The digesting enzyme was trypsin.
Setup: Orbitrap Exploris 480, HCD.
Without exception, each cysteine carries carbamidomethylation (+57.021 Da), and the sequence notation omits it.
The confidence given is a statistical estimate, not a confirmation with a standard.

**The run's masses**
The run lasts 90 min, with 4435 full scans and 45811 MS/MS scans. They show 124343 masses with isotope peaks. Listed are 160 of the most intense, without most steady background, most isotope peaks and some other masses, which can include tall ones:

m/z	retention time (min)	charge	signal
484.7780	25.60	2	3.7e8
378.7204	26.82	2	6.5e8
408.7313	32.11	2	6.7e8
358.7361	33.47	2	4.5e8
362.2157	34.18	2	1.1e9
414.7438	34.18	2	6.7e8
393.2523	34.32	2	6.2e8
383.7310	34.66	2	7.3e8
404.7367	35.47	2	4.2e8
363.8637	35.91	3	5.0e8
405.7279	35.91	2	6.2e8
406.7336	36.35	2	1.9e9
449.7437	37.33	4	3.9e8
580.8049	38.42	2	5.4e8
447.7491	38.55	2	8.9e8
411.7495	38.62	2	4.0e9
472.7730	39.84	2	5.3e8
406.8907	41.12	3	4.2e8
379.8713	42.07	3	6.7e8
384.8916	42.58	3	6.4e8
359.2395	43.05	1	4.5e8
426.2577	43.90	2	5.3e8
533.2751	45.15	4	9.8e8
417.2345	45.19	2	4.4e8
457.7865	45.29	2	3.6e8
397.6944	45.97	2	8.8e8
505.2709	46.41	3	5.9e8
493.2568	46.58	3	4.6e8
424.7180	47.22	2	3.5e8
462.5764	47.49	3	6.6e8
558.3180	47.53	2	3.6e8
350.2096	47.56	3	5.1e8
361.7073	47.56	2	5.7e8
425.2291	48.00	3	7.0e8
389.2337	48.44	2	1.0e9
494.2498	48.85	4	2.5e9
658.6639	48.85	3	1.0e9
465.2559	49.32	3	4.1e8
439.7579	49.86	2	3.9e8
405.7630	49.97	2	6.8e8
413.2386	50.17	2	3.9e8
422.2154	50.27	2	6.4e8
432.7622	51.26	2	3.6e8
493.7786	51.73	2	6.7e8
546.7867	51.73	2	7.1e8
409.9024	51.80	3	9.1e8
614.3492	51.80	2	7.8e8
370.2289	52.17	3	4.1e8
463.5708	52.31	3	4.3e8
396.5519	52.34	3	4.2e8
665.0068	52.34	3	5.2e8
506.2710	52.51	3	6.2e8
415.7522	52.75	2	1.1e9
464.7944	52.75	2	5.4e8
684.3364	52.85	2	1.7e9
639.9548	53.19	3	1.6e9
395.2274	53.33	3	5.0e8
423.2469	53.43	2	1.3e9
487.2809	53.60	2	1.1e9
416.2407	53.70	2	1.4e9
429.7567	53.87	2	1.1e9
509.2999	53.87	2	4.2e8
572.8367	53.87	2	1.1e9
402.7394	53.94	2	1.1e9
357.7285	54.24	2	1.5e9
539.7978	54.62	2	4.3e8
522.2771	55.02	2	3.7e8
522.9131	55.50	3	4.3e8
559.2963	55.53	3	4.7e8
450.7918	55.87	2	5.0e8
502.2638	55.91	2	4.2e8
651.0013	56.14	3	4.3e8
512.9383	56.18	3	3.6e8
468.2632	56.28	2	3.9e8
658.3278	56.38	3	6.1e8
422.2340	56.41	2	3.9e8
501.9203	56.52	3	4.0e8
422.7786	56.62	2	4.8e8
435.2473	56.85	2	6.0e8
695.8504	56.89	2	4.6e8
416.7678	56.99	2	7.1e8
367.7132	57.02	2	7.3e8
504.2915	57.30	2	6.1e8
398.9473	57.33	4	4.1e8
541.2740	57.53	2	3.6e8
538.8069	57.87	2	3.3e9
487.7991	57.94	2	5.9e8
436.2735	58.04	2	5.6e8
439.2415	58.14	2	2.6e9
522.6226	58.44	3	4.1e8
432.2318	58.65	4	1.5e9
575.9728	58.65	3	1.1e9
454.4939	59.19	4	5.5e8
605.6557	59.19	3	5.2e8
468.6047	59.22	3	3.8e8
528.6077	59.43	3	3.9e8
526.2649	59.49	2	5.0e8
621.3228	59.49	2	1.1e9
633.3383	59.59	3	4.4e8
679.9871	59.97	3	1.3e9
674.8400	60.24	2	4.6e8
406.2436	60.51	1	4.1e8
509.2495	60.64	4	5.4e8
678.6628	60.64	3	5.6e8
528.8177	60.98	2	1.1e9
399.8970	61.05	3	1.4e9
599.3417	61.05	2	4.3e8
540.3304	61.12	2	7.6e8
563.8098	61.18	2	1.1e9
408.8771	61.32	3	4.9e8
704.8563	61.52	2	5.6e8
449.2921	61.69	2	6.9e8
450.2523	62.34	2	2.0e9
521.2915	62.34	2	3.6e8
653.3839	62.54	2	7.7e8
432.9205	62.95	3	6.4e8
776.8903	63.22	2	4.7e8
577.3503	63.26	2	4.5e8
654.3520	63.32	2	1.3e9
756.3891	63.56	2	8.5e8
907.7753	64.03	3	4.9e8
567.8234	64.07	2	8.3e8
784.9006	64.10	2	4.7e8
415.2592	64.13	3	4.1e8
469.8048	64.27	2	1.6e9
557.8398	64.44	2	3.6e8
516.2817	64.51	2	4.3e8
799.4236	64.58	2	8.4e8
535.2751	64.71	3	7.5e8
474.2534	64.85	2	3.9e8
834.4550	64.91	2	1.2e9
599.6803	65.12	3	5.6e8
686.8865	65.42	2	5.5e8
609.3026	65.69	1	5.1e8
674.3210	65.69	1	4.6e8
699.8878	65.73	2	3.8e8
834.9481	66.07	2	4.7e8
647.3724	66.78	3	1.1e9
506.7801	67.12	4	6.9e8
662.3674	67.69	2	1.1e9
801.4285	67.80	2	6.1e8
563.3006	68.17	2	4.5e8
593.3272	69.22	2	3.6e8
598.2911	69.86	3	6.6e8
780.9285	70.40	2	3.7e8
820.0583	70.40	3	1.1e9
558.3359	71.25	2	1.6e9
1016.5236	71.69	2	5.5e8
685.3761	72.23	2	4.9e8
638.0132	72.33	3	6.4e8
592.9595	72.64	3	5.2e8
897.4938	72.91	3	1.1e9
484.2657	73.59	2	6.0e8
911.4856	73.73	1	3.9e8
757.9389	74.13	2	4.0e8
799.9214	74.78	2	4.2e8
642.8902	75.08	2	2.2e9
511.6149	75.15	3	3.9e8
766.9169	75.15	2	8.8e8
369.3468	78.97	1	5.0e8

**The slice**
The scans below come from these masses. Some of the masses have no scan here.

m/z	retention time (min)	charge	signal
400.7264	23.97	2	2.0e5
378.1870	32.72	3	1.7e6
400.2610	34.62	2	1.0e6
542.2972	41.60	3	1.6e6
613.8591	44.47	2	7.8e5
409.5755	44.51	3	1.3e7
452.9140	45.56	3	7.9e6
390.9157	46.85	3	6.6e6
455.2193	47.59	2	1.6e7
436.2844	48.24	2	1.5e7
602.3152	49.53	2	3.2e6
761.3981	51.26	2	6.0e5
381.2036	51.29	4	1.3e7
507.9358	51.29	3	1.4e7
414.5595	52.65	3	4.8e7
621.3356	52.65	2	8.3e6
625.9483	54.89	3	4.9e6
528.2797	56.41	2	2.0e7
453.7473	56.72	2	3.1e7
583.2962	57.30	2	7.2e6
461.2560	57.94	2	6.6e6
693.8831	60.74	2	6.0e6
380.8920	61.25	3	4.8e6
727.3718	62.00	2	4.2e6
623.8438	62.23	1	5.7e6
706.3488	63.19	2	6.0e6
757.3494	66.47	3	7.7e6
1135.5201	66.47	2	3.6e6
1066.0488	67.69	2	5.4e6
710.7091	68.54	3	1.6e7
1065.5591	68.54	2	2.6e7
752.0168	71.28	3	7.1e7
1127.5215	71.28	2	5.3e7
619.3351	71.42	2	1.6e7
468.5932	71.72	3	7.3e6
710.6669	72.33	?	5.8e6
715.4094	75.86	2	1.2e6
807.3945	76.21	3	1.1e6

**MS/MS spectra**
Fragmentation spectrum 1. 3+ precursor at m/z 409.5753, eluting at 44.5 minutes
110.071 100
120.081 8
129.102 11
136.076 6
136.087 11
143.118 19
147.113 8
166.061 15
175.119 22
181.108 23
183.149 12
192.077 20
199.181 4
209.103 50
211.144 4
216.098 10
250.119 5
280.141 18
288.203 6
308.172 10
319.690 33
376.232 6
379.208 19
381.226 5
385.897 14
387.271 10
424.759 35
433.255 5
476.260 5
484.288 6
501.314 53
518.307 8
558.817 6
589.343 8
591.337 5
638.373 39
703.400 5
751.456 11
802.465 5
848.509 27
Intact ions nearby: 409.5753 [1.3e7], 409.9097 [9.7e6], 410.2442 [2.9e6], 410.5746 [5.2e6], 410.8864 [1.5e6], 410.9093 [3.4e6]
Annotated peaks: 175.119 [y1 +R], 288.203 [y2 +L], 387.271 [y3 +V], 501.314 [y4 +N], 638.373 [y5 +H], 319.690 [y5^2+], 751.456 [y6 +L], 376.232 [y6^2+], 848.509 [y7 +P], 424.759 [y7^2+], 385.897 [y10^3+ +HAV], 209.103 [b2 +AH], 280.141 [b3 +A], 379.208 [b4 +V], 476.260 [b5 +P], 589.343 [b6 +L], 484.288 [y4-NH3], 181.108 [a2], 183.149 [int PL-CO], 211.144 [int PL], 308.172 [int HAV], 110.071 [H immonium]
Rank 1: AHAVPLHNVLR (99%)

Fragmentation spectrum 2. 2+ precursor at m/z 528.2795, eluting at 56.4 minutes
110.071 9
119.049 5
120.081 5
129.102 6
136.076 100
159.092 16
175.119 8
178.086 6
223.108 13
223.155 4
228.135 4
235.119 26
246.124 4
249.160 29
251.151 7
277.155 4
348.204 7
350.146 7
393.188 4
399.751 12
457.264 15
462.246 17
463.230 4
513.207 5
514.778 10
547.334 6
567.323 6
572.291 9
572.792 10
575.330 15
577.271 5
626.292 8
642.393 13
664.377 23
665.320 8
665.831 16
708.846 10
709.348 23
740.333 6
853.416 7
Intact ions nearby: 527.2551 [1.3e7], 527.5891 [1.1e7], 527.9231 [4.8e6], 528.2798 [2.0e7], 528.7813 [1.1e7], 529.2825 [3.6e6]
Annotated peaks: 567.323 [y5], 664.377 [y6 +P], 277.155 [b2 +IY], 626.292 [b5 +DPH], 853.416 [b7 +IN], 249.160 [a2], 348.204 [int PHI], 350.146 [int DPH], 462.246 [int PHIN], 463.230 [int DPHI], 513.207 [int YDPH], 575.330 [int PHINI], 110.071 [H immonium], 136.076 [Y immonium]
Rank 1: IYDPHINIA (80%)

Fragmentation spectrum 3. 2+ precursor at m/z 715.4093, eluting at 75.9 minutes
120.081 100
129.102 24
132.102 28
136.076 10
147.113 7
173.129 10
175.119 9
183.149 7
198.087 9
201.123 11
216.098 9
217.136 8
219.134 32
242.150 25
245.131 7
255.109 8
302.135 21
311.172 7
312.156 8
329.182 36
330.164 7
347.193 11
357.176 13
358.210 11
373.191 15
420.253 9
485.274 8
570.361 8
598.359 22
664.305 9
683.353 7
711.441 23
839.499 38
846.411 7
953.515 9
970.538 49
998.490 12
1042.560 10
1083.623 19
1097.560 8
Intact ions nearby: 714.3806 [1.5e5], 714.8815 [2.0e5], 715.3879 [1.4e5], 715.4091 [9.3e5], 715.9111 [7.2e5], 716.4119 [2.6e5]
Annotated peaks: 132.102 [y1 +L], 219.134 [y2 +S], 347.193 [y3 +Q], 485.274 [b4], 598.359 [b5 +I], 711.441 [b6 +I], 839.499 [b7 +Q], 420.253 [b7^2+], 970.538 [b8 +M], 1083.623 [b9 +I], 201.123 [y2-H2O], 329.182 [y3-H2O], 330.164 [y3-NH3], 953.515 [b8-NH3], 570.361 [a5], 198.087 [int QS-H2O], 216.098 [int QS], 217.136 [int MI-CO], 242.150 [int IQ], 245.131 [int MI], 357.176 [int INE], 373.191 [int IQM]
Rank 1: KINEIIQMIQSL (99%)

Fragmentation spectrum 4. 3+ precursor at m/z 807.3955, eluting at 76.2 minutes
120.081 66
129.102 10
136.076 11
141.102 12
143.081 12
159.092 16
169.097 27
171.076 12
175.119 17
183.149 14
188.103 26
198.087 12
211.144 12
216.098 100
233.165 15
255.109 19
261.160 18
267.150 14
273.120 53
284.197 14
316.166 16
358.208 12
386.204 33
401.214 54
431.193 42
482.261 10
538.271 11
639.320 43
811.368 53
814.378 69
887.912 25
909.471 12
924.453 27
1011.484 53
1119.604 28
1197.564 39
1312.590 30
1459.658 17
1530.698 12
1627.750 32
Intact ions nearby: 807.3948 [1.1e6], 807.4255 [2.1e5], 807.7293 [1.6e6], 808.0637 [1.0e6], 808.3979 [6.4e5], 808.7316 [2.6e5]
Annotated peaks: 175.119 [y1 +R], 401.214 [y3 +PE], 538.271 [y4 +H], 639.320 [y5 +T], 811.368 [y7 +GD], 924.453 [y8 +L], 1011.484 [y9 +S], 1197.564 [y10 +W], 1312.590 [y11 +D], 1459.658 [y12 +F], 1530.698 [y13 +A], 1627.750 [y14 +P], 814.378 [y14^2+], 887.912 [y15^2+ +F], 216.098 [b2 +NT], 273.120 [b3 +G], 386.204 [b4 +L], 198.087 [b2-H2O], 255.109 [b3-H2O], 482.261 [b5-NH3], 188.103 [a2], 358.208 [a4], 141.102 [int PA-CO], 169.097 [int PA], 233.165 [int LF-CO], 261.160 [int LF], 284.197 [int GLL], 316.166 [int FPA], 431.193 [int PAFD], 120.081 [F immonium], 159.092 [W immonium]
Rank 1: NTGLLFFPAFDWSLGDTHPER (99%)

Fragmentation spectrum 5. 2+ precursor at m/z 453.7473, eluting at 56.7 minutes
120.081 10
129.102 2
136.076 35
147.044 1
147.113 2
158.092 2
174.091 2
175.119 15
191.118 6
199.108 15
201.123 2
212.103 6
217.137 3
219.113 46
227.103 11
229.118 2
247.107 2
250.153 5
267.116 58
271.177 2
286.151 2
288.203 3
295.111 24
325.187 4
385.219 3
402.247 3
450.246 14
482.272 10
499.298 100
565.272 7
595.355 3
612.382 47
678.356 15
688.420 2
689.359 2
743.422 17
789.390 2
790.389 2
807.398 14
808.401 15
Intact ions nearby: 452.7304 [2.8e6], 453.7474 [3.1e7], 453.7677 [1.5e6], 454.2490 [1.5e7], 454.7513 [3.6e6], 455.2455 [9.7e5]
Annotated peaks: 175.119 [y1 +R], 288.203 [y2 +I], 402.247 [y3 +N], 499.298 [y4 +P], 250.153 [y4^2+], 612.382 [y5 +I], 743.422 [y6 +M], 295.111 [b2 +YM], 158.092 [y1-NH3], 271.177 [y2-NH3], 385.219 [y3-NH3], 482.272 [y4-NH3], 595.355 [y5-NH3], 267.116 [a2], 212.103 [int PN], 325.187 [int IPN], 136.076 [Y immonium]
Rank 1: YMIPNIR (99%)

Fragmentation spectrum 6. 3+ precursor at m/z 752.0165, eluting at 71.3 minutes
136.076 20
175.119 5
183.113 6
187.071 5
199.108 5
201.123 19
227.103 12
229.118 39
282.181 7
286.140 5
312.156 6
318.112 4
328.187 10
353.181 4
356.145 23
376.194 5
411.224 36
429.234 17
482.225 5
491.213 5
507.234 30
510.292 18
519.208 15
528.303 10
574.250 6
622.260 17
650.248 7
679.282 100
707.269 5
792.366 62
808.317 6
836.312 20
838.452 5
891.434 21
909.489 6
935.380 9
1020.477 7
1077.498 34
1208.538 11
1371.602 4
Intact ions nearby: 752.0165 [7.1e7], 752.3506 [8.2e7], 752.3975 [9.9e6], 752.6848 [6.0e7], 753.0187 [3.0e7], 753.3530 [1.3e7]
Annotated peaks: 175.119 [y1 +R], 376.194 [y3 +NS], 507.234 [y4 +M], 622.260 [y5 +D], 679.282 [y6 +G], 792.366 [y7 +I], 891.434 [y8 +V], 1020.477 [y9 +E], 1077.498 [y10 +G], 1208.538 [y11 +M], 1371.602 [y12 +Y], 229.118 [b2 +VE], 328.187 [b3 +V], 429.234 [b4 +T], 528.303 [b5 +V], 411.224 [b4-H2O], 510.292 [b5-H2O], 201.123 [a2], 187.071 [int GE], 199.108 [int PE-CO], 227.103 [int PE], 286.140 [int GEV], 318.112 [int MGE], 356.145 [int PEE], 519.208 [int PEEY], 650.248 [int PEEYM], 707.269 [int PEEYMG], 136.076 [Y immonium]
Rank 1: VEVTVPEEYMGEVIGDMNSR (99%)

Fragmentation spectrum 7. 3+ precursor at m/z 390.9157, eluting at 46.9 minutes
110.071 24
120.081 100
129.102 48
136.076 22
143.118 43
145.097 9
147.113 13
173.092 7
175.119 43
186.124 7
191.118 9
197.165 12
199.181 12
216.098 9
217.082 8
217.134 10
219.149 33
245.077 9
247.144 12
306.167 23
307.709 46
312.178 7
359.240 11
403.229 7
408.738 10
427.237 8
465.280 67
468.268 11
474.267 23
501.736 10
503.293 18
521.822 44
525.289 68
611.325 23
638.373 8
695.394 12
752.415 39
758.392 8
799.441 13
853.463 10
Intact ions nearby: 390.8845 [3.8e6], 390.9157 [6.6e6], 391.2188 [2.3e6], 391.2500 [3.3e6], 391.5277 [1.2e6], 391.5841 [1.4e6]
Annotated peaks: 175.119 [y1 +R], 307.709 [y5^2+], 408.738 [y7^2+ +SD], 465.280 [y8^2+ +I], 521.822 [y9^2+ +I], 799.441 [y7-NH3]
Rank 1: KIISDLGLRR (99%)
Likely interfering peptide: VFATGGIGGVHR/3 at m/z 390.88, with 247.144 [b2], 312.178 [y2], 468.268 [y4], 525.289 [y5], 638.373 [y6], 695.394 [y7], 752.415 [y8], 853.463 [y9]

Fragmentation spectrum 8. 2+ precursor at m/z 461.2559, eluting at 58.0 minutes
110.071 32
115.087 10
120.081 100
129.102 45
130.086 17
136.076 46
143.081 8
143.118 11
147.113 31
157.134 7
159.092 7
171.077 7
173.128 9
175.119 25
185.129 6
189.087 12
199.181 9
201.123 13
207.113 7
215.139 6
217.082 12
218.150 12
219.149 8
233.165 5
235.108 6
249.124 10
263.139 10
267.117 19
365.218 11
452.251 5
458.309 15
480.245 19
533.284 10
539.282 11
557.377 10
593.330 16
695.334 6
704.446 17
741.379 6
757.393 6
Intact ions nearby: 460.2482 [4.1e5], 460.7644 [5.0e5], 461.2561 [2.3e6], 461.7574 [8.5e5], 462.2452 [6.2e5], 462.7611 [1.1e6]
Annotated peaks: 147.113 [y1 +K], 218.150 [y2 +A], 365.218 [y3 +F], 480.245 [y4 +D], 593.330 [y5 +I], 129.102 [y1-H2O], 130.086 [y1-NH3], 201.123 [y2-NH3], 539.282 [b5-H2O], 757.393 [b7-H2O], 452.251 [parent-H2O^2+], 120.081 [F immonium]
Rank 1: QSLIDFAK (99%)

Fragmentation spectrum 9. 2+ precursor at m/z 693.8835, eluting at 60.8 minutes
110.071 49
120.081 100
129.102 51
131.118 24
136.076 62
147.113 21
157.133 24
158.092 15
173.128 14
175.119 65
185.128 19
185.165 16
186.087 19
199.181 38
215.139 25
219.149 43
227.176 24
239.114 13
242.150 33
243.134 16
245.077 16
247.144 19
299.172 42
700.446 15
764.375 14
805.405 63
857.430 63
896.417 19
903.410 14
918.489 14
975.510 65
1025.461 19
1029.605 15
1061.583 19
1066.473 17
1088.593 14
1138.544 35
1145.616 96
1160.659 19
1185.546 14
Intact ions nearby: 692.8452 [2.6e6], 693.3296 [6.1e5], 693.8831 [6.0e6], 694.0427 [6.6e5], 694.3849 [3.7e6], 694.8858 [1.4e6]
Annotated peaks: 175.119 [y1 +R], 805.405 [y7], 918.489 [y8 +I], 975.510 [y9 +G], 1088.593 [y10 +L], 1145.616 [y11 +G], 242.150 [b2 +IQ], 299.172 [b3 +G], 158.092 [y1-NH3]
Rank 1: IQGLGISLTEAER (99%)

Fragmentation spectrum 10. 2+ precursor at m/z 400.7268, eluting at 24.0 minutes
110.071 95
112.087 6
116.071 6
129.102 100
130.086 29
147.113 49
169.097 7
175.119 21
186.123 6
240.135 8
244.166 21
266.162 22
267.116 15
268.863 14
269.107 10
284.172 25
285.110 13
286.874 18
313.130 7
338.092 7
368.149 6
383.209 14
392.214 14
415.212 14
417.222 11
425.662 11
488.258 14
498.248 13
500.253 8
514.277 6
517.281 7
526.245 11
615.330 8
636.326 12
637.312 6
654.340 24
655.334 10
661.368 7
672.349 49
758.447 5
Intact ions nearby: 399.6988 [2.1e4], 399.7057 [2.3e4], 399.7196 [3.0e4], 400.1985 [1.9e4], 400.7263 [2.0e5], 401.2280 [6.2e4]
Annotated peaks: 147.113 [y1 +K], 284.172 [y2 +H], 415.212 [y3 +M], 514.277 [y4 +V], 615.330 [y5 +T], 672.349 [y6 +G], 186.123 [b2 +KG], 517.281 [b5 +TVM], 654.340 [b6 +H], 129.102 [y1-H2O], 130.086 [y1-NH3], 266.162 [y2-H2O], 169.097 [b2-NH3], 500.253 [b5-NH3], 636.326 [b6-H2O], 637.312 [b6-NH3], 392.214 [parent-NH3^2+], 269.107 [int MH], 110.071 [H immonium]
Rank 1: KGTVMHK (99%)

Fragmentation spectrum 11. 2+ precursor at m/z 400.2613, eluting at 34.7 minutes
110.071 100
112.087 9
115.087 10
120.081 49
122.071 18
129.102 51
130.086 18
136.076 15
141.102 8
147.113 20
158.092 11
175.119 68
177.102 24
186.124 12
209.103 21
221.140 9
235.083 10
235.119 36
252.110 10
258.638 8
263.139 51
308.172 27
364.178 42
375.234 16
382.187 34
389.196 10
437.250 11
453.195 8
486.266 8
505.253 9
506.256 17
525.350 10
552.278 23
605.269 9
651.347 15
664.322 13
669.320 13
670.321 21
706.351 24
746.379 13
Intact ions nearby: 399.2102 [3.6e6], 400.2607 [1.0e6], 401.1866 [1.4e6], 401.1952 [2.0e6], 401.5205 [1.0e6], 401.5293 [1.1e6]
Annotated peaks: none made
Rank 1: unidentified

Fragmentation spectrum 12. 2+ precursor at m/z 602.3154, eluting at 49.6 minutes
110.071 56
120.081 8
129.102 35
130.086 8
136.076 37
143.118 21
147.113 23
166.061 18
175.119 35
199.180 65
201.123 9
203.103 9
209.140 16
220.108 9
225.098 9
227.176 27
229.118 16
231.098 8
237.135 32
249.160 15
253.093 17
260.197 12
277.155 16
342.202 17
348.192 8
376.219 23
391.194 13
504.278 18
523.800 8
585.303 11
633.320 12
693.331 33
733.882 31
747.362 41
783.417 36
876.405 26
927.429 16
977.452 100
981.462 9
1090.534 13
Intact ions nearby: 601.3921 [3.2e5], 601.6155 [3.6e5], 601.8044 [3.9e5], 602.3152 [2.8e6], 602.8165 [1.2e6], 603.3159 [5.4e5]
Annotated peaks: 175.119 [y1 +R], 391.194 [y3 +SE], 504.278 [y4 +L], 633.320 [y5 +E], 747.362 [y6 +N], 876.405 [y7 +E], 977.452 [y8 +T], 1090.534 [y9 +L], 227.176 [b2 +LL], 199.180 [a2]
Rank 1: LLTENELSER (99%)

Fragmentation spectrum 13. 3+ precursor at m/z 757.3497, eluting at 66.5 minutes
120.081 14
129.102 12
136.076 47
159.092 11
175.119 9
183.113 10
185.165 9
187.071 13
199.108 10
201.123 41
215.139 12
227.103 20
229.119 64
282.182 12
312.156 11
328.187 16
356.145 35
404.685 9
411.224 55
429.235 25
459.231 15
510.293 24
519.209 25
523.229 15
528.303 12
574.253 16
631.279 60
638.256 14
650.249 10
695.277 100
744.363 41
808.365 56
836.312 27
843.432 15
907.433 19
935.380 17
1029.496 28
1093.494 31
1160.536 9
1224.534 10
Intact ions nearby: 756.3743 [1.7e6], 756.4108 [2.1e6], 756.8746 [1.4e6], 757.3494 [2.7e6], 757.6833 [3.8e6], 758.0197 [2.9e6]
Relative to scan 6, this peptide measures about 16.00 Da heavier. The peaks in common include that scan's b2, b3, b4, b5 and y1. Moved by the same mass: that scan's y4 to 523.229, y5 to 638.256, y6 to 695.277, y7 to 808.365, y8 to 907.433.
Annotated peaks: 175.119 [y1 +R], 523.229 [y4 +M(+15.99)NS], 638.256 [y5 +D], 695.277 [y6 +G], 808.365 [y7 +I], 404.685 [y7^2+], 907.433 [y8 +V], 1093.494 [y10 +GE], 1224.534 [y11 +M], 229.119 [b2 +VE], 328.187 [b3 +V], 429.235 [b4 +T], 528.303 [b5 +V], 459.231 [y4-CH4SO], 631.279 [y6-CH4SO], 744.363 [y7-CH4SO], 843.432 [y8-CH4SO], 1029.496 [y10-CH4SO], 1160.536 [y11-CH4SO], 411.224 [b4-H2O], 510.293 [b5-H2O], 201.123 [a2], 187.071 [int GE], 199.108 [int PE-CO], 227.103 [int PE], 356.145 [int PEE], 519.209 [int PEEY], 650.249 [int PEEYM], 136.076 [Y immonium]
Rank 1: VEVTVPEEYMGEVIGDM(+15.99)NSR (99%)

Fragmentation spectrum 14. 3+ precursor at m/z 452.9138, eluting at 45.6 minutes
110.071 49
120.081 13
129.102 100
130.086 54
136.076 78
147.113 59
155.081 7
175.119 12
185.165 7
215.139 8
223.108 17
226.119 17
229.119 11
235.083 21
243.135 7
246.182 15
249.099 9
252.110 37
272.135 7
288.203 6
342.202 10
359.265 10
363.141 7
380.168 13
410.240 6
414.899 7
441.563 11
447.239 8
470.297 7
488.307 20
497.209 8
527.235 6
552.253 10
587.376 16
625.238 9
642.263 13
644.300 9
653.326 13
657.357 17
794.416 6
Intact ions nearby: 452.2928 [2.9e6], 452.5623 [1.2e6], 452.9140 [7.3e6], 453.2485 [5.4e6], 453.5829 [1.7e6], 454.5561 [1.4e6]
Annotated peaks: 147.113 [y1 +K], 246.182 [y2 +V], 359.265 [y3 +L], 488.307 [y4 +E], 587.376 [y5 +V], 414.899 [y10^3+], 252.110 [b2 +NH], 380.168 [b3 +Q], 527.235 [b4 +F], 642.263 [b5 +D], 129.102 [y1-H2O], 130.086 [y1-NH3], 470.297 [y4-H2O], 235.083 [b2-NH3], 363.141 [b3-NH3], 625.238 [b5-NH3], 447.239 [parent-NH3^3+], 215.139 [int EL-CO], 229.119 [int VE], 243.135 [int EL], 342.202 [int VEL], 110.071 [H immonium], 120.081 [F immonium]
Rank 1: NHQFDKVELVK (99%)

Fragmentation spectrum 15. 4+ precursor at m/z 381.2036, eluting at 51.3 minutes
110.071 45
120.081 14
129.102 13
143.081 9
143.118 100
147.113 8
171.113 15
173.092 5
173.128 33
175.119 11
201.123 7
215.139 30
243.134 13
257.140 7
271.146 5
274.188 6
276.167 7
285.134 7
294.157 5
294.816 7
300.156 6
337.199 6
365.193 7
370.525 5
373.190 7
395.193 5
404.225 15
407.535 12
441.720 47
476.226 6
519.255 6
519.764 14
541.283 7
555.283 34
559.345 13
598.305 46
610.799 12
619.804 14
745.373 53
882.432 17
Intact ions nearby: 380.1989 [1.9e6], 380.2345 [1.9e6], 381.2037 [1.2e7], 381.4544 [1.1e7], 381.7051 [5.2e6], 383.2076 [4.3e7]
Annotated peaks: 175.119 [y1 +R], 276.167 [y2 +T], 404.225 [y3 +Q], 541.283 [y4 +H], 271.146 [y4^2+], 598.305 [y5 +G], 745.373 [y6 +F], 373.190 [y6^2+], 882.432 [y7 +H], 441.720 [y7^2+], 294.816 [y7^3+], 519.764 [y9^2+ +GV], 555.283 [y10^2+ +A], 370.525 [y10^3+], 619.804 [y11^2+ +E], 171.113 [b2 +GL], 610.799 [y11-H2O^2+], 143.118 [a2], 215.139 [int LE-CO], 243.134 [int LE], 257.140 [int HF-CO], 285.134 [int HF], 294.157 [int GVH], 365.193 [int AGVH], 110.071 [H immonium], 120.081 [F immonium]
Rank 1: GLLEAGVHFGHQTR (99%)

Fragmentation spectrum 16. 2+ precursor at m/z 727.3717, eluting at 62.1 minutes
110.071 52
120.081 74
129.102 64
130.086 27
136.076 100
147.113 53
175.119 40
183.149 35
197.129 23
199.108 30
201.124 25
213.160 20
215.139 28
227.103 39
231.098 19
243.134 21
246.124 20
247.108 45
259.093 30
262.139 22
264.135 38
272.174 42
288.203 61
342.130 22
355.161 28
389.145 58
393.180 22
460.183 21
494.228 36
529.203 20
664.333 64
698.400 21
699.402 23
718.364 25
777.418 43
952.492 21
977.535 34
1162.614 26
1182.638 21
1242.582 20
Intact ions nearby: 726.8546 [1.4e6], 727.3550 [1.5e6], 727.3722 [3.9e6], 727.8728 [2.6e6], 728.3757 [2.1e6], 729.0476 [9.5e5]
Annotated peaks: 147.113 [y1 +K], 262.139 [y2 +D], 393.180 [y3 +M], 494.228 [y4 +T], 664.333 [y6 +GL], 777.418 [y7 +I], 977.535 [y9 +SL], 1162.614 [y11 +NA], 129.102 [y1-H2O], 130.086 [y1-NH3], 389.145 [b3-NH3], 460.183 [b4-NH3], 264.135 [a2], 718.364 [parent-H2O^2+], 197.129 [int LT-H2O], 201.124 [int SL], 215.139 [int LT], 136.076 [Y immonium]
Rank 1: QYNASLIGLTMDK (99%)

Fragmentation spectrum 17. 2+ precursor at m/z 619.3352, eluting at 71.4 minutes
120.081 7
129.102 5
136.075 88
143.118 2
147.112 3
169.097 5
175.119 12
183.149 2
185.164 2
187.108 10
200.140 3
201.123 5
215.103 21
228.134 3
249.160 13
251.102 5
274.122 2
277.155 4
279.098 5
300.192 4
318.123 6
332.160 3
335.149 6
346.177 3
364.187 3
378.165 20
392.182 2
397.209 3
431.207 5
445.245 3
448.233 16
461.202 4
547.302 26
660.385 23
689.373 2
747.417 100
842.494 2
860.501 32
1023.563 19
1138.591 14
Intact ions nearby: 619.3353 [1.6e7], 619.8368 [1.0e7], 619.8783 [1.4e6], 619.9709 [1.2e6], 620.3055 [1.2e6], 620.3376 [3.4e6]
Annotated peaks: 175.119 [y1 +R], 335.149 [y2 +C], 448.233 [y3 +L], 547.302 [y4 +V], 660.385 [y5 +L], 747.417 [y6 +S], 860.501 [y7 +L], 1023.563 [y8 +Y], 1138.591 [y9 +D], 215.103 [b2 +VD], 378.165 [b3 +Y], 318.123 [y2-NH3], 431.207 [y3-NH3], 842.494 [y7-H2O], 187.108 [a2], 201.123 [int LS], 249.160 [int YL-CO], 251.102 [int DY-CO], 274.122 [int LC], 277.155 [int YL], 279.098 [int DY], 300.192 [int SLV], 346.177 [int YLS-H2O], 364.187 [int YLS], 392.182 [int DYL], 136.075 [Y immonium]
Rank 1: VDYLSLVLCR (99%)

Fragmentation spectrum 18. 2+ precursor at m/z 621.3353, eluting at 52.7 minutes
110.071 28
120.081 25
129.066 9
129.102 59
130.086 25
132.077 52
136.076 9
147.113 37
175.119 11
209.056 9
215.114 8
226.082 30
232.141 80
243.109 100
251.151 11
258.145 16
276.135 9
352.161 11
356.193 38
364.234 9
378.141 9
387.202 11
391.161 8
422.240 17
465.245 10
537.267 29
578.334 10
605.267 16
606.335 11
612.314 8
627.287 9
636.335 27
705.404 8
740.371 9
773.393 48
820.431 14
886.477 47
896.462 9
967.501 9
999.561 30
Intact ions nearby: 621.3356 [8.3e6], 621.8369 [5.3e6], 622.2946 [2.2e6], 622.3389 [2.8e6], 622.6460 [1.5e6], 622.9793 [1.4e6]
Annotated peaks: 147.113 [y1 +K], 422.240 [y3 +FQ], 537.267 [y4 +D], 636.335 [y5 +V], 773.393 [y6 +H], 387.202 [y6^2+], 886.477 [y7 +L], 999.561 [y8 +I], 243.109 [b2 +NQ], 356.193 [b3 +I], 606.335 [b5 +LH], 705.404 [b6 +V], 820.431 [b7 +D], 967.501 [b8 +F], 129.102 [y1-H2O], 130.086 [y1-NH3], 258.145 [y2-NH3], 226.082 [b2-NH3], 215.114 [a2], 251.151 [int LH], 276.135 [int FQ], 352.161 [int HVD], 364.234 [int ILH], 391.161 [int DFQ], 465.245 [int LHVD], 110.071 [H immonium], 120.081 [F immonium]
Rank 1: NQILHVDFQK (99%)

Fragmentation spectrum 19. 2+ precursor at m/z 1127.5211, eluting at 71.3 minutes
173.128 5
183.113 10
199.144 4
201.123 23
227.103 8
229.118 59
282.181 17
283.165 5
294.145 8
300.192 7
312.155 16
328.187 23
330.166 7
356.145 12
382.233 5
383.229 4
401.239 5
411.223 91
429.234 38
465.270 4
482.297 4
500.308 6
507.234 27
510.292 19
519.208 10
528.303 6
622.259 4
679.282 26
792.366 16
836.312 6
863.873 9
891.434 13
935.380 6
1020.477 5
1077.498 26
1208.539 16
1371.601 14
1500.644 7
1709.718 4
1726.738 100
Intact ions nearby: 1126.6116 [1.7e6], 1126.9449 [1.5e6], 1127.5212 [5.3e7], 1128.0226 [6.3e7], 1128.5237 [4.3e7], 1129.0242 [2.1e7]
The same neutral mass as scan 6, in a different charge state and at about the same time. Recurring here: that scan's y5, y6, y7, y8, y9, y10, y11 and y12.
Annotated peaks: 507.234 [y4], 622.259 [y5 +D], 679.282 [y6 +G], 792.366 [y7 +I], 891.434 [y8 +V], 1020.477 [y9 +E], 1077.498 [y10 +G], 1208.539 [y11 +M], 1371.601 [y12 +Y], 1500.644 [y13 +E], 1726.738 [y15 +PE], 863.873 [y15^2+], 229.118 [b2 +VE], 328.187 [b3 +V], 429.234 [b4 +T], 528.303 [b5 +V], 1709.718 [y15-NH3], 411.223 [b4-H2O], 510.292 [b5-H2O], 201.123 [a2], 300.192 [a3], 401.239 [a4], 500.308 [a5], 227.103 [int PE], 312.155 [int EVT-H2O], 330.166 [int EVT], 356.145 [int PEE], 519.208 [int PEEY]
Rank 1: VEVTVPEEYMGEVIGDMNSR (99%)

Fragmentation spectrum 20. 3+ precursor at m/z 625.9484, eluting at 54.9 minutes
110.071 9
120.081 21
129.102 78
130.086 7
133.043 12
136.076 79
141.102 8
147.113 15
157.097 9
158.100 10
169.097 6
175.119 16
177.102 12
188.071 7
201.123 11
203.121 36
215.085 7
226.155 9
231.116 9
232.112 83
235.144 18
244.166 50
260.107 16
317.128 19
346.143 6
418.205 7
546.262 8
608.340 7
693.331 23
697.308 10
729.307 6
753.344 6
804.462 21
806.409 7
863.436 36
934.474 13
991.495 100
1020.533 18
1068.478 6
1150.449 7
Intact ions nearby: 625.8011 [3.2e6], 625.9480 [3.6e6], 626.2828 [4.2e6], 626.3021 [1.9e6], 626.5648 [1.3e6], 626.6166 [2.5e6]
Annotated peaks: 147.113 [y1 +K], 244.166 [y2 +P], 729.307 [y11^2+], 157.097 [b2 +GV], 130.086 [y1-NH3], 226.155 [y2-H2O], 697.308 [y11-CH4SO^2+], 129.102 [a2], 110.071 [H immonium], 120.081 [F immonium], 136.076 [Y immonium]
Rank 1: GVYVM(+15.99)M(+15.99)FDHYEEVPK (90%)
Likely interfering peptide: MVDTPVYLNAK/2 at m/z 625.83, with 231.116 [b2], 346.143 [b3], 608.340 [y5], 804.462 [y7], 1020.533 [y9]

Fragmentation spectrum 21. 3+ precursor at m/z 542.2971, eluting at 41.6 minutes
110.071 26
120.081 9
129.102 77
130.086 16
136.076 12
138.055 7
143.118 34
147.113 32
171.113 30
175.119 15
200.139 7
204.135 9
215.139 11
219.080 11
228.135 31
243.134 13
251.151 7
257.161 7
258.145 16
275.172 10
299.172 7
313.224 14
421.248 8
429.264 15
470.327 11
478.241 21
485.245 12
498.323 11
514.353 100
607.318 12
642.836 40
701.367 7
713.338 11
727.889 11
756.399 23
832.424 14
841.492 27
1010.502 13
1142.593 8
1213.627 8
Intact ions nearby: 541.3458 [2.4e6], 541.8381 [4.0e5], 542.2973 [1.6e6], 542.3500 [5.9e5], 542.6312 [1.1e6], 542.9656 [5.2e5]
Annotated peaks: 147.113 [y1 +K], 275.172 [y2 +Q], 1142.593 [y10], 1213.627 [y11 +A], 607.318 [y11^2+], 642.836 [y12^2+ +A], 727.889 [y14^2+ +GI], 756.399 [y15^2+ +G], 171.113 [b2 +LG], 228.135 [b3 +G], 129.102 [y1-H2O], 130.086 [y1-NH3], 257.161 [y2-H2O], 258.145 [y2-NH3], 143.118 [a2], 200.139 [a3], 299.172 [int GGIA]
Rank 1: LGGIAANSNRPAVEQK (99%)

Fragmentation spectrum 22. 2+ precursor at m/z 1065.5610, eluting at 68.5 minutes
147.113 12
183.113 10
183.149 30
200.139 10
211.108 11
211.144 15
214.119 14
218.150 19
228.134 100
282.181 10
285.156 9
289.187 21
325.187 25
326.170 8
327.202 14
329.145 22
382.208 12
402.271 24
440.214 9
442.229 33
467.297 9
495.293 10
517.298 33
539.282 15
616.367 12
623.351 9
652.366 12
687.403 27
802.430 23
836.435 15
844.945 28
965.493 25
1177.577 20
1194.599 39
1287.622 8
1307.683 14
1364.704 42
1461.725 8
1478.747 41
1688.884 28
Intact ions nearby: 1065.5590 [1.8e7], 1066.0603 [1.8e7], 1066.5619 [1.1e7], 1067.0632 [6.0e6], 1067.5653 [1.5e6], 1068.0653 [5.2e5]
Annotated peaks: 147.113 [y1 +K], 218.150 [y2 +A], 289.187 [y3 +A], 402.271 [y4 +L], 517.298 [y5 +D], 616.367 [y6 +V], 687.403 [y7 +A], 802.430 [y8 +D], 965.493 [y9 +Y], 1194.599 [y11 +QT], 1307.683 [y12 +L], 1364.704 [y13 +G], 1478.747 [y14 +N], 1688.884 [y16 +PI], 844.945 [y16^2+], 228.134 [b2 +IN], 327.202 [b3 +V], 442.229 [b4 +D], 539.282 [b5 +P], 652.366 [b6 +I], 1177.577 [y11-NH3], 1461.725 [y14-NH3], 836.435 [y16-NH3^2+], 211.108 [b2-NH3], 200.139 [a2], 183.149 [int PI-CO], 211.144 [int PI], 214.119 [int NV], 285.156 [int ING], 325.187 [int PIN], 326.170 [int DPI], 329.145 [int NVD], 382.208 [int PING], 440.214 [int DPIN], 495.293 [int PINGL], 623.351 [int PINGLQ]
Rank 1: INVDPINGLQTYDAVDLAAK (99%)

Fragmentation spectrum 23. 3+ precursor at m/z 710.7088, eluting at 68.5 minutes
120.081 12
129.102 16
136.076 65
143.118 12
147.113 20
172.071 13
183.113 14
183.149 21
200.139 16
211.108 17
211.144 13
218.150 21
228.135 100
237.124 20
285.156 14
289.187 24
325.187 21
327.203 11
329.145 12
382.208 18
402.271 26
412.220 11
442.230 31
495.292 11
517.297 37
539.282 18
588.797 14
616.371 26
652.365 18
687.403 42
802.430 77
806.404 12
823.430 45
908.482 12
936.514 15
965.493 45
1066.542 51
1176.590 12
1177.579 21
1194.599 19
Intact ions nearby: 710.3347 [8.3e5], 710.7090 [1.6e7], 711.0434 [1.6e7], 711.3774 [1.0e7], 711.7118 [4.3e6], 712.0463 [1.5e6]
The same neutral mass as scan 22, in a different charge state and at about the same time. Shared peaks include scan 22's y3, y4, y5, y6, y7, y8, y9 and y11.
Annotated peaks: 147.113 [y1 +K], 218.150 [y2 +A], 289.187 [y3 +A], 402.271 [y4 +L], 517.297 [y5 +D], 616.371 [y6 +V], 687.403 [y7 +A], 802.430 [y8 +D], 965.493 [y9 +Y], 1066.542 [y10 +T], 1194.599 [y11 +Q], 228.135 [b2 +IN], 327.203 [b3 +V], 442.230 [b4 +D], 539.282 [b5 +P], 652.365 [b6 +I], 823.430 [b8 +NG], 936.514 [b9 +L], 129.102 [y1-H2O], 1176.590 [y11-H2O], 1177.579 [y11-NH3], 588.797 [y11-H2O^2+], 211.108 [b2-NH3], 806.404 [b8-NH3], 200.139 [a2], 172.071 [int NG], 183.149 [int PI-CO], 211.144 [int PI], 285.156 [int ING], 325.187 [int PIN], 329.145 [int NVD], 382.208 [int PING], 495.292 [int PINGL], 136.076 [Y immonium]
Rank 1: INVDPINGLQTYDAVDLAAK (99%)

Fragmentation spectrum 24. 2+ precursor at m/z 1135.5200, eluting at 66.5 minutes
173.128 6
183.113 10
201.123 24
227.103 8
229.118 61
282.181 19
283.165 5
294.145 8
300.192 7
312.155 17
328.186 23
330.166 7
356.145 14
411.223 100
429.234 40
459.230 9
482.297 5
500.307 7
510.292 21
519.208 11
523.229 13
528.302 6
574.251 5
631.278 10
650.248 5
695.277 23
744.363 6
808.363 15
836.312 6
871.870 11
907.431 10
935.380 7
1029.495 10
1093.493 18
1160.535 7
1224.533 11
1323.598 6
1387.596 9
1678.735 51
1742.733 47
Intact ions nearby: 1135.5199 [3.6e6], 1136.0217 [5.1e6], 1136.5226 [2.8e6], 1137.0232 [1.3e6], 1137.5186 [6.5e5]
The same neutral mass as scan 13, in a different charge state and at about the same time. Shared peaks include that scan's b4, b5, y4, y6, y7, y8, y10 and y11.
Annotated peaks: 523.229 [y4], 695.277 [y6 +GD], 808.363 [y7 +I], 907.431 [y8 +V], 1093.493 [y10 +GE], 1224.533 [y11 +M], 1387.596 [y12 +Y], 1742.733 [y15 +PEE], 871.870 [y15^2+], 229.118 [b2 +VE], 328.186 [b3 +V], 429.234 [b4 +T], 528.302 [b5 +V], 459.230 [y4-CH4SO], 631.278 [y6-CH4SO], 744.363 [y7-CH4SO], 1029.495 [y10-CH4SO], 1160.535 [y11-CH4SO], 1323.598 [y12-CH4SO], 1678.735 [y15-CH4SO], 411.223 [b4-H2O], 510.292 [b5-H2O], 201.123 [a2], 300.192 [a3], 500.307 [a5], 227.103 [int PE], 312.155 [int EVT-H2O], 330.166 [int EVT], 356.145 [int PEE], 519.208 [int PEEY], 650.248 [int PEEYM]
Rank 1: VEVTVPEEYMGEVIGDM(+15.99)NSR (99%)

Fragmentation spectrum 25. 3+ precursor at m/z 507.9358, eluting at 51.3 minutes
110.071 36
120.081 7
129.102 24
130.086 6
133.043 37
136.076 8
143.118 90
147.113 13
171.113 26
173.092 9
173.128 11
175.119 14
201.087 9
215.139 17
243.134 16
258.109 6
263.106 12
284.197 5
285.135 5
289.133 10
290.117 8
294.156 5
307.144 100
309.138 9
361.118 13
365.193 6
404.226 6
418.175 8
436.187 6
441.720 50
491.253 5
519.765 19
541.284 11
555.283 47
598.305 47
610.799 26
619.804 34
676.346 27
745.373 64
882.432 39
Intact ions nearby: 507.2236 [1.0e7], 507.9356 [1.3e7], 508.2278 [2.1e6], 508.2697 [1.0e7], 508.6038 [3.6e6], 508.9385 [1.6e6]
Same neutral mass as scan 15, at another charge and at about the same time. Recurring here: that scan's y4, y5, y6, y7, y7^2+, y9^2+, y10^2+ and y11^2+.
Annotated peaks: 175.119 [y1 +R], 404.226 [y3 +QT], 541.284 [y4 +H], 598.305 [y5 +G], 745.373 [y6 +F], 882.432 [y7 +H], 441.720 [y7^2+], 519.765 [y9^2+ +GV], 555.283 [y10^2+ +A], 619.804 [y11^2+ +E], 676.346 [y12^2+ +L], 171.113 [b2 +GL], 284.197 [b3 +L], 610.799 [y11-H2O^2+], 143.118 [a2], 173.092 [int EA-CO], 201.087 [int EA], 215.139 [int LE-CO], 243.134 [int LE], 258.109 [int EAG], 285.135 [int HF], 294.156 [int GVH], 365.193 [int AGVH], 110.071 [H immonium], 120.081 [F immonium]
Rank 1: GLLEAGVHFGHQTR (99%)

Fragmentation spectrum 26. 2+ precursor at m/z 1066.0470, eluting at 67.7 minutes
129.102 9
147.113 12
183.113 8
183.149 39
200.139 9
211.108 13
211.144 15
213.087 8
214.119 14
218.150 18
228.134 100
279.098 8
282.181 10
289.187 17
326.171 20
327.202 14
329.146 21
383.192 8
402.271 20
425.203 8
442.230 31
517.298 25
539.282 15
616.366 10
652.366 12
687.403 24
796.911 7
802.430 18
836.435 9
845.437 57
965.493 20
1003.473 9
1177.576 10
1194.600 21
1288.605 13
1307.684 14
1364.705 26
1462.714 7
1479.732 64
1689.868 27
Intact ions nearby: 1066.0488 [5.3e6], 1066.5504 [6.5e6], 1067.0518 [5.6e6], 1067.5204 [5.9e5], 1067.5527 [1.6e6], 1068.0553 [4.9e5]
Against scan 22, the neutral mass is about 0.97 Da heavier. The peaks in common include that scan's y5, y6, y7, y8, y9, y11, y12 and y13. Moved by the same mass, divided by the ion's charge: that scan's y14 to 1479.732, y16 to 1689.868, y16^2+ to 845.437.
Annotated peaks: 147.113 [y1 +K], 218.150 [y2 +A], 289.187 [y3 +A], 402.271 [y4 +L], 517.298 [y5 +D], 616.366 [y6 +V], 687.403 [y7 +A], 802.430 [y8 +D], 965.493 [y9 +Y], 1194.600 [y11 +QT], 1307.684 [y12 +L], 1364.705 [y13 +G], 1479.732 [y14 +N(+0.98)], 796.911 [y15^2+ +I], 1689.868 [y16 +P], 845.437 [y16^2+], 228.134 [b2 +IN], 327.202 [b3 +V], 442.230 [b4 +D], 539.282 [b5 +P], 652.366 [b6 +I], 129.102 [y1-H2O], 1177.576 [y11-NH3], 1462.714 [y14-NH3], 836.435 [y16-H2O^2+], 211.108 [b2-NH3], 425.203 [b4-NH3], 200.139 [a2], 183.149 [int PI-CO], 211.144 [int PI], 213.087 [int DP], 214.119 [int NV], 279.098 [int YD], 326.171 [int DPI], 329.146 [int NVD], 383.192 [int PIN(+0.98)G]
Rank 1: INVDPIN(+0.98)GLQTYDAVDLAAK (99%)

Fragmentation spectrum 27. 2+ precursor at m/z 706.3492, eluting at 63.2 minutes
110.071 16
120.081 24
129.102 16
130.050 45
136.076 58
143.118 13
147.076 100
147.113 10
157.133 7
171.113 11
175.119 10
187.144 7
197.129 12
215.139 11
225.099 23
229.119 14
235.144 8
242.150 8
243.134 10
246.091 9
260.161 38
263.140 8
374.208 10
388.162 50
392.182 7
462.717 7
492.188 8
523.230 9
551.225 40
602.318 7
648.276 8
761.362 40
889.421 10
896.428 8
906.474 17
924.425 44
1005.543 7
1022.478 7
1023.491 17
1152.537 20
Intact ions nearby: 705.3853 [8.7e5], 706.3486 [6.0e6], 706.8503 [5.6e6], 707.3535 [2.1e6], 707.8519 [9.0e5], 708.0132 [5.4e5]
Annotated peaks: 147.076 [y1 +Q], 260.161 [y2 +L], 225.099 [b2 +SH], 388.162 [b3 +Y], 551.225 [b4 +Y], 648.276 [b5 +P], 761.362 [b6 +I], 924.425 [b7 +Y], 462.717 [b7^2+], 1023.491 [b8 +V], 1152.537 [b9 +E], 130.050 [y1-NH3], 242.150 [y2-H2O], 243.134 [y2-NH3], 523.230 [a4], 896.428 [a7], 229.119 [int VE], 235.144 [int YV-CO], 263.140 [int YV], 374.208 [int YPI], 392.182 [int YVE], 602.318 [int PIYVE], 110.071 [H immonium], 136.076 [Y immonium]
Rank 1: SHYYPIYVELQ (99%)

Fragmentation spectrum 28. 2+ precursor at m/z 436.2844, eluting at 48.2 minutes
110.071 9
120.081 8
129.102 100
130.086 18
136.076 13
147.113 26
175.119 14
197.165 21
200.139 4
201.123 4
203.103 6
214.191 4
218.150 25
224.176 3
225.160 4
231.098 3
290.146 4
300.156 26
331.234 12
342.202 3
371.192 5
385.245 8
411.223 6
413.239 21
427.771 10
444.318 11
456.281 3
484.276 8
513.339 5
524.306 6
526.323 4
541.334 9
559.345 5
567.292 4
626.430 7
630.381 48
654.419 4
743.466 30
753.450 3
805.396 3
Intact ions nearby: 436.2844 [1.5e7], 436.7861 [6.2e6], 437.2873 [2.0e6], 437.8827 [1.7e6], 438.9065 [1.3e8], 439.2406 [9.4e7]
Annotated peaks: 147.113 [y1 +K], 218.150 [y2 +A], 331.234 [y3 +L], 444.318 [y4 +I], 559.345 [y5 +D], 630.381 [y6 +A], 743.466 [y7 +I], 541.334 [b5], 654.419 [b6 +L], 129.102 [y1-H2O], 130.086 [y1-NH3], 200.139 [y2-H2O], 201.123 [y2-NH3], 224.176 [b2-H2O], 225.160 [b2-NH3], 411.223 [b4-NH3], 524.306 [b5-NH3], 214.191 [a2], 513.339 [a5], 427.771 [parent-NH3^2+], 300.156 [int IAD], 342.202 [int DIL], 413.239 [int IADI]
Rank 1: KIADILAK (99%)

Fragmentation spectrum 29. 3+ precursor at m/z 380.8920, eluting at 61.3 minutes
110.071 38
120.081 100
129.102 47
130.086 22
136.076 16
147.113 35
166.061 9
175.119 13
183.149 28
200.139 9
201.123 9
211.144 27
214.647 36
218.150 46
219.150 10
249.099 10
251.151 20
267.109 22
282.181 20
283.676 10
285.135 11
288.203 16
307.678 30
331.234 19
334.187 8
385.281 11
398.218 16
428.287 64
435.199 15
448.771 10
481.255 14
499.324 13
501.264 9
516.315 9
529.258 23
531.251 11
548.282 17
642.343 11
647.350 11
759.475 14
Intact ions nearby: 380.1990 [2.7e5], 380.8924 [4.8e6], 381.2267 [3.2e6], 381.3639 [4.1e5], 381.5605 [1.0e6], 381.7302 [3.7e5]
Annotated peaks: 147.113 [y1 +K], 218.150 [y2 +A], 331.234 [y3 +L], 428.287 [y4 +P], 214.647 [y4^2+], 499.324 [y5 +A], 759.475 [y7 +FL], 448.771 [y8^2+ +H], 529.258 [b4], 642.343 [b5 +L], 129.102 [y1-H2O], 130.086 [y1-NH3], 200.139 [y2-H2O], 201.123 [y2-NH3], 501.264 [a4], 183.149 [int PL-CO], 211.144 [int PL], 251.151 [int LH], 282.181 [int LAP], 285.135 [int HF], 398.218 [int LHF], 110.071 [H immonium], 120.081 [F immonium]
Rank 1: MLHFLAPLAK (99%)

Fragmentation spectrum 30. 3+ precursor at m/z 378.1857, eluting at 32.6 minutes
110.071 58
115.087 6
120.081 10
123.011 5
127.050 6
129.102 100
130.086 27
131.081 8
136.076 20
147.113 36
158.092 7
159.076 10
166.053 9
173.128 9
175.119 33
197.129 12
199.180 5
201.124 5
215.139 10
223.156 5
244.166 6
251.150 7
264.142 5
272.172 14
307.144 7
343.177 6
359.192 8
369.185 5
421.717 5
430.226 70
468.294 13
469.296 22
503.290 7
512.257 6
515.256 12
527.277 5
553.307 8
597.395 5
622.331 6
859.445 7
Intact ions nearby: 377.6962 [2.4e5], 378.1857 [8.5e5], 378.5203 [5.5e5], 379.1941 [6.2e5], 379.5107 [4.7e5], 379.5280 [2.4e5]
Annotated peaks: 147.113 [y1 +K], 307.144 [y2 +C], 859.445 [y7], 430.226 [y7^2+], 159.076 [b2 +TG], 129.102 [y1-H2O], 130.086 [y1-NH3], 421.717 [y7-NH3^2+], 131.081 [a2], 553.307 [int PGREI]
Rank 1: TGDPGREICK (85%)

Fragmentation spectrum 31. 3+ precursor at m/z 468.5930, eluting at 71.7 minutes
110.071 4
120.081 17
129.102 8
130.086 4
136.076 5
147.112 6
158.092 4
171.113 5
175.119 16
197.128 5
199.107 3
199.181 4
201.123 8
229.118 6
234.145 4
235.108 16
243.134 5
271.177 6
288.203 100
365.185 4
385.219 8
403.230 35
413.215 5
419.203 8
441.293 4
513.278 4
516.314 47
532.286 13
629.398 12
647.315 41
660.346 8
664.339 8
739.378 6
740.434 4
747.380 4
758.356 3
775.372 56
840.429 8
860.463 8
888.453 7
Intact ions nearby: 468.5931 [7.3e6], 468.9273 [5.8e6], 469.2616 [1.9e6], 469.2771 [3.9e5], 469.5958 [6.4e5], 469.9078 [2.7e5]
Annotated peaks: 175.119 [y1 +R], 288.203 [y2 +L], 403.230 [y3 +D], 516.314 [y4 +L], 629.398 [y5 +I], 419.203 [b3 +DFR], 532.286 [b4 +I], 647.315 [b5 +D], 775.372 [b6 +Q], 888.453 [b7 +I], 158.092 [y1-NH3], 271.177 [y2-NH3], 385.219 [y3-H2O], 740.434 [y6-NH3], 235.108 [a2], 747.380 [a6], 860.463 [a7], 201.123 [int ID-CO], 229.118 [int ID], 513.278 [int RIDQ], 120.081 [F immonium]
Rank 1: DFRIDQILDLR (99%)

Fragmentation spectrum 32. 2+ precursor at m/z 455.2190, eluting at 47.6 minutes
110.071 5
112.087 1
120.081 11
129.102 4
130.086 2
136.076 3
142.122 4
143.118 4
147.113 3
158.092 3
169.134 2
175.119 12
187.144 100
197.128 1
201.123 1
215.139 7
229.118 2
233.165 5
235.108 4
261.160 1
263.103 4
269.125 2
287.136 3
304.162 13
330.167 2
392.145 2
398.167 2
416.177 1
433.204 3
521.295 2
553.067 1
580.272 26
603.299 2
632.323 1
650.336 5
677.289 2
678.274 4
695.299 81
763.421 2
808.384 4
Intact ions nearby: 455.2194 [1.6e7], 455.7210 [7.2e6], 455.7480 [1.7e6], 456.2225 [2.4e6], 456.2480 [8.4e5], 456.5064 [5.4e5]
Annotated peaks: 175.119 [y1 +R], 304.162 [y2 +E], 433.204 [y3 +E], 580.272 [y4 +F], 695.299 [y5 +D], 808.384 [y6 +I], 215.139 [b2 +TI], 330.167 [b3 +D], 158.092 [y1-NH3], 287.136 [y2-NH3], 416.177 [y3-NH3], 677.289 [y5-H2O], 678.274 [y5-NH3], 197.128 [b2-H2O], 187.144 [a2], 201.123 [int ID-CO], 229.118 [int ID], 235.108 [int DF-CO], 263.103 [int DF], 392.145 [int DFE], 112.087 [R-NH3 immonium], 120.081 [F immonium]
Rank 1: TIDFEER (99%)

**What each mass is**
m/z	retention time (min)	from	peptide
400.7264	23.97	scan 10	KGTVMHK
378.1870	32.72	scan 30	TGDPGREICK
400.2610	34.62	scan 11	unknown
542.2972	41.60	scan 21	LGGIAANSNRPAVEQK
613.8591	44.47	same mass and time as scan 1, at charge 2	AHAVPLHNVLR
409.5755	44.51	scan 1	AHAVPLHNVLR
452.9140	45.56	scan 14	NHQFDKVELVK
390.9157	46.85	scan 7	KIISDLGLRR
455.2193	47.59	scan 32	TIDFEER
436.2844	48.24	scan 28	KIADILAK
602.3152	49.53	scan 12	LLTENELSER
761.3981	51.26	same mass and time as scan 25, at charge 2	GLLEAGVHFGHQTR
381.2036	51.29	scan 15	GLLEAGVHFGHQTR
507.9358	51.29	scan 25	GLLEAGVHFGHQTR
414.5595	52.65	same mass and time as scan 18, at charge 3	NQILHVDFQK
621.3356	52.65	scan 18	NQILHVDFQK
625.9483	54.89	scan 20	GVYVM(+15.99)M(+15.99)FDHYEEVPK
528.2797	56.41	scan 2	IYDPHINIA (uncertain)
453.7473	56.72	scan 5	YMIPNIR
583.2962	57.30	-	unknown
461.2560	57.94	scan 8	QSLIDFAK
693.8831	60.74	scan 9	IQGLGISLTEAER
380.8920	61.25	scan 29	MLHFLAPLAK
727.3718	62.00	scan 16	QYNASLIGLTMDK
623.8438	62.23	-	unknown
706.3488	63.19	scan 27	SHYYPIYVELQ
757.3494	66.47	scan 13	VEVTVPEEYMGEVIGDM(+15.99)NSR
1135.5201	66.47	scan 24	VEVTVPEEYMGEVIGDM(+15.99)NSR
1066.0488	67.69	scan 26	INVDPIN(+0.98)GLQTYDAVDLAAK
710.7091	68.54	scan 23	INVDPINGLQTYDAVDLAAK
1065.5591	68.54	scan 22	INVDPINGLQTYDAVDLAAK
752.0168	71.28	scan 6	VEVTVPEEYMGEVIGDMNSR
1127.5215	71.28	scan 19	VEVTVPEEYMGEVIGDMNSR
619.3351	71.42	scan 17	VDYLSLVLCR
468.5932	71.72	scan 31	DFRIDQILDLR
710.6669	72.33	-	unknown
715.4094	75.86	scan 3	KINEIIQMIQSL
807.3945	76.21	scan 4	NTGLLFFPAFDWSLGDTHPER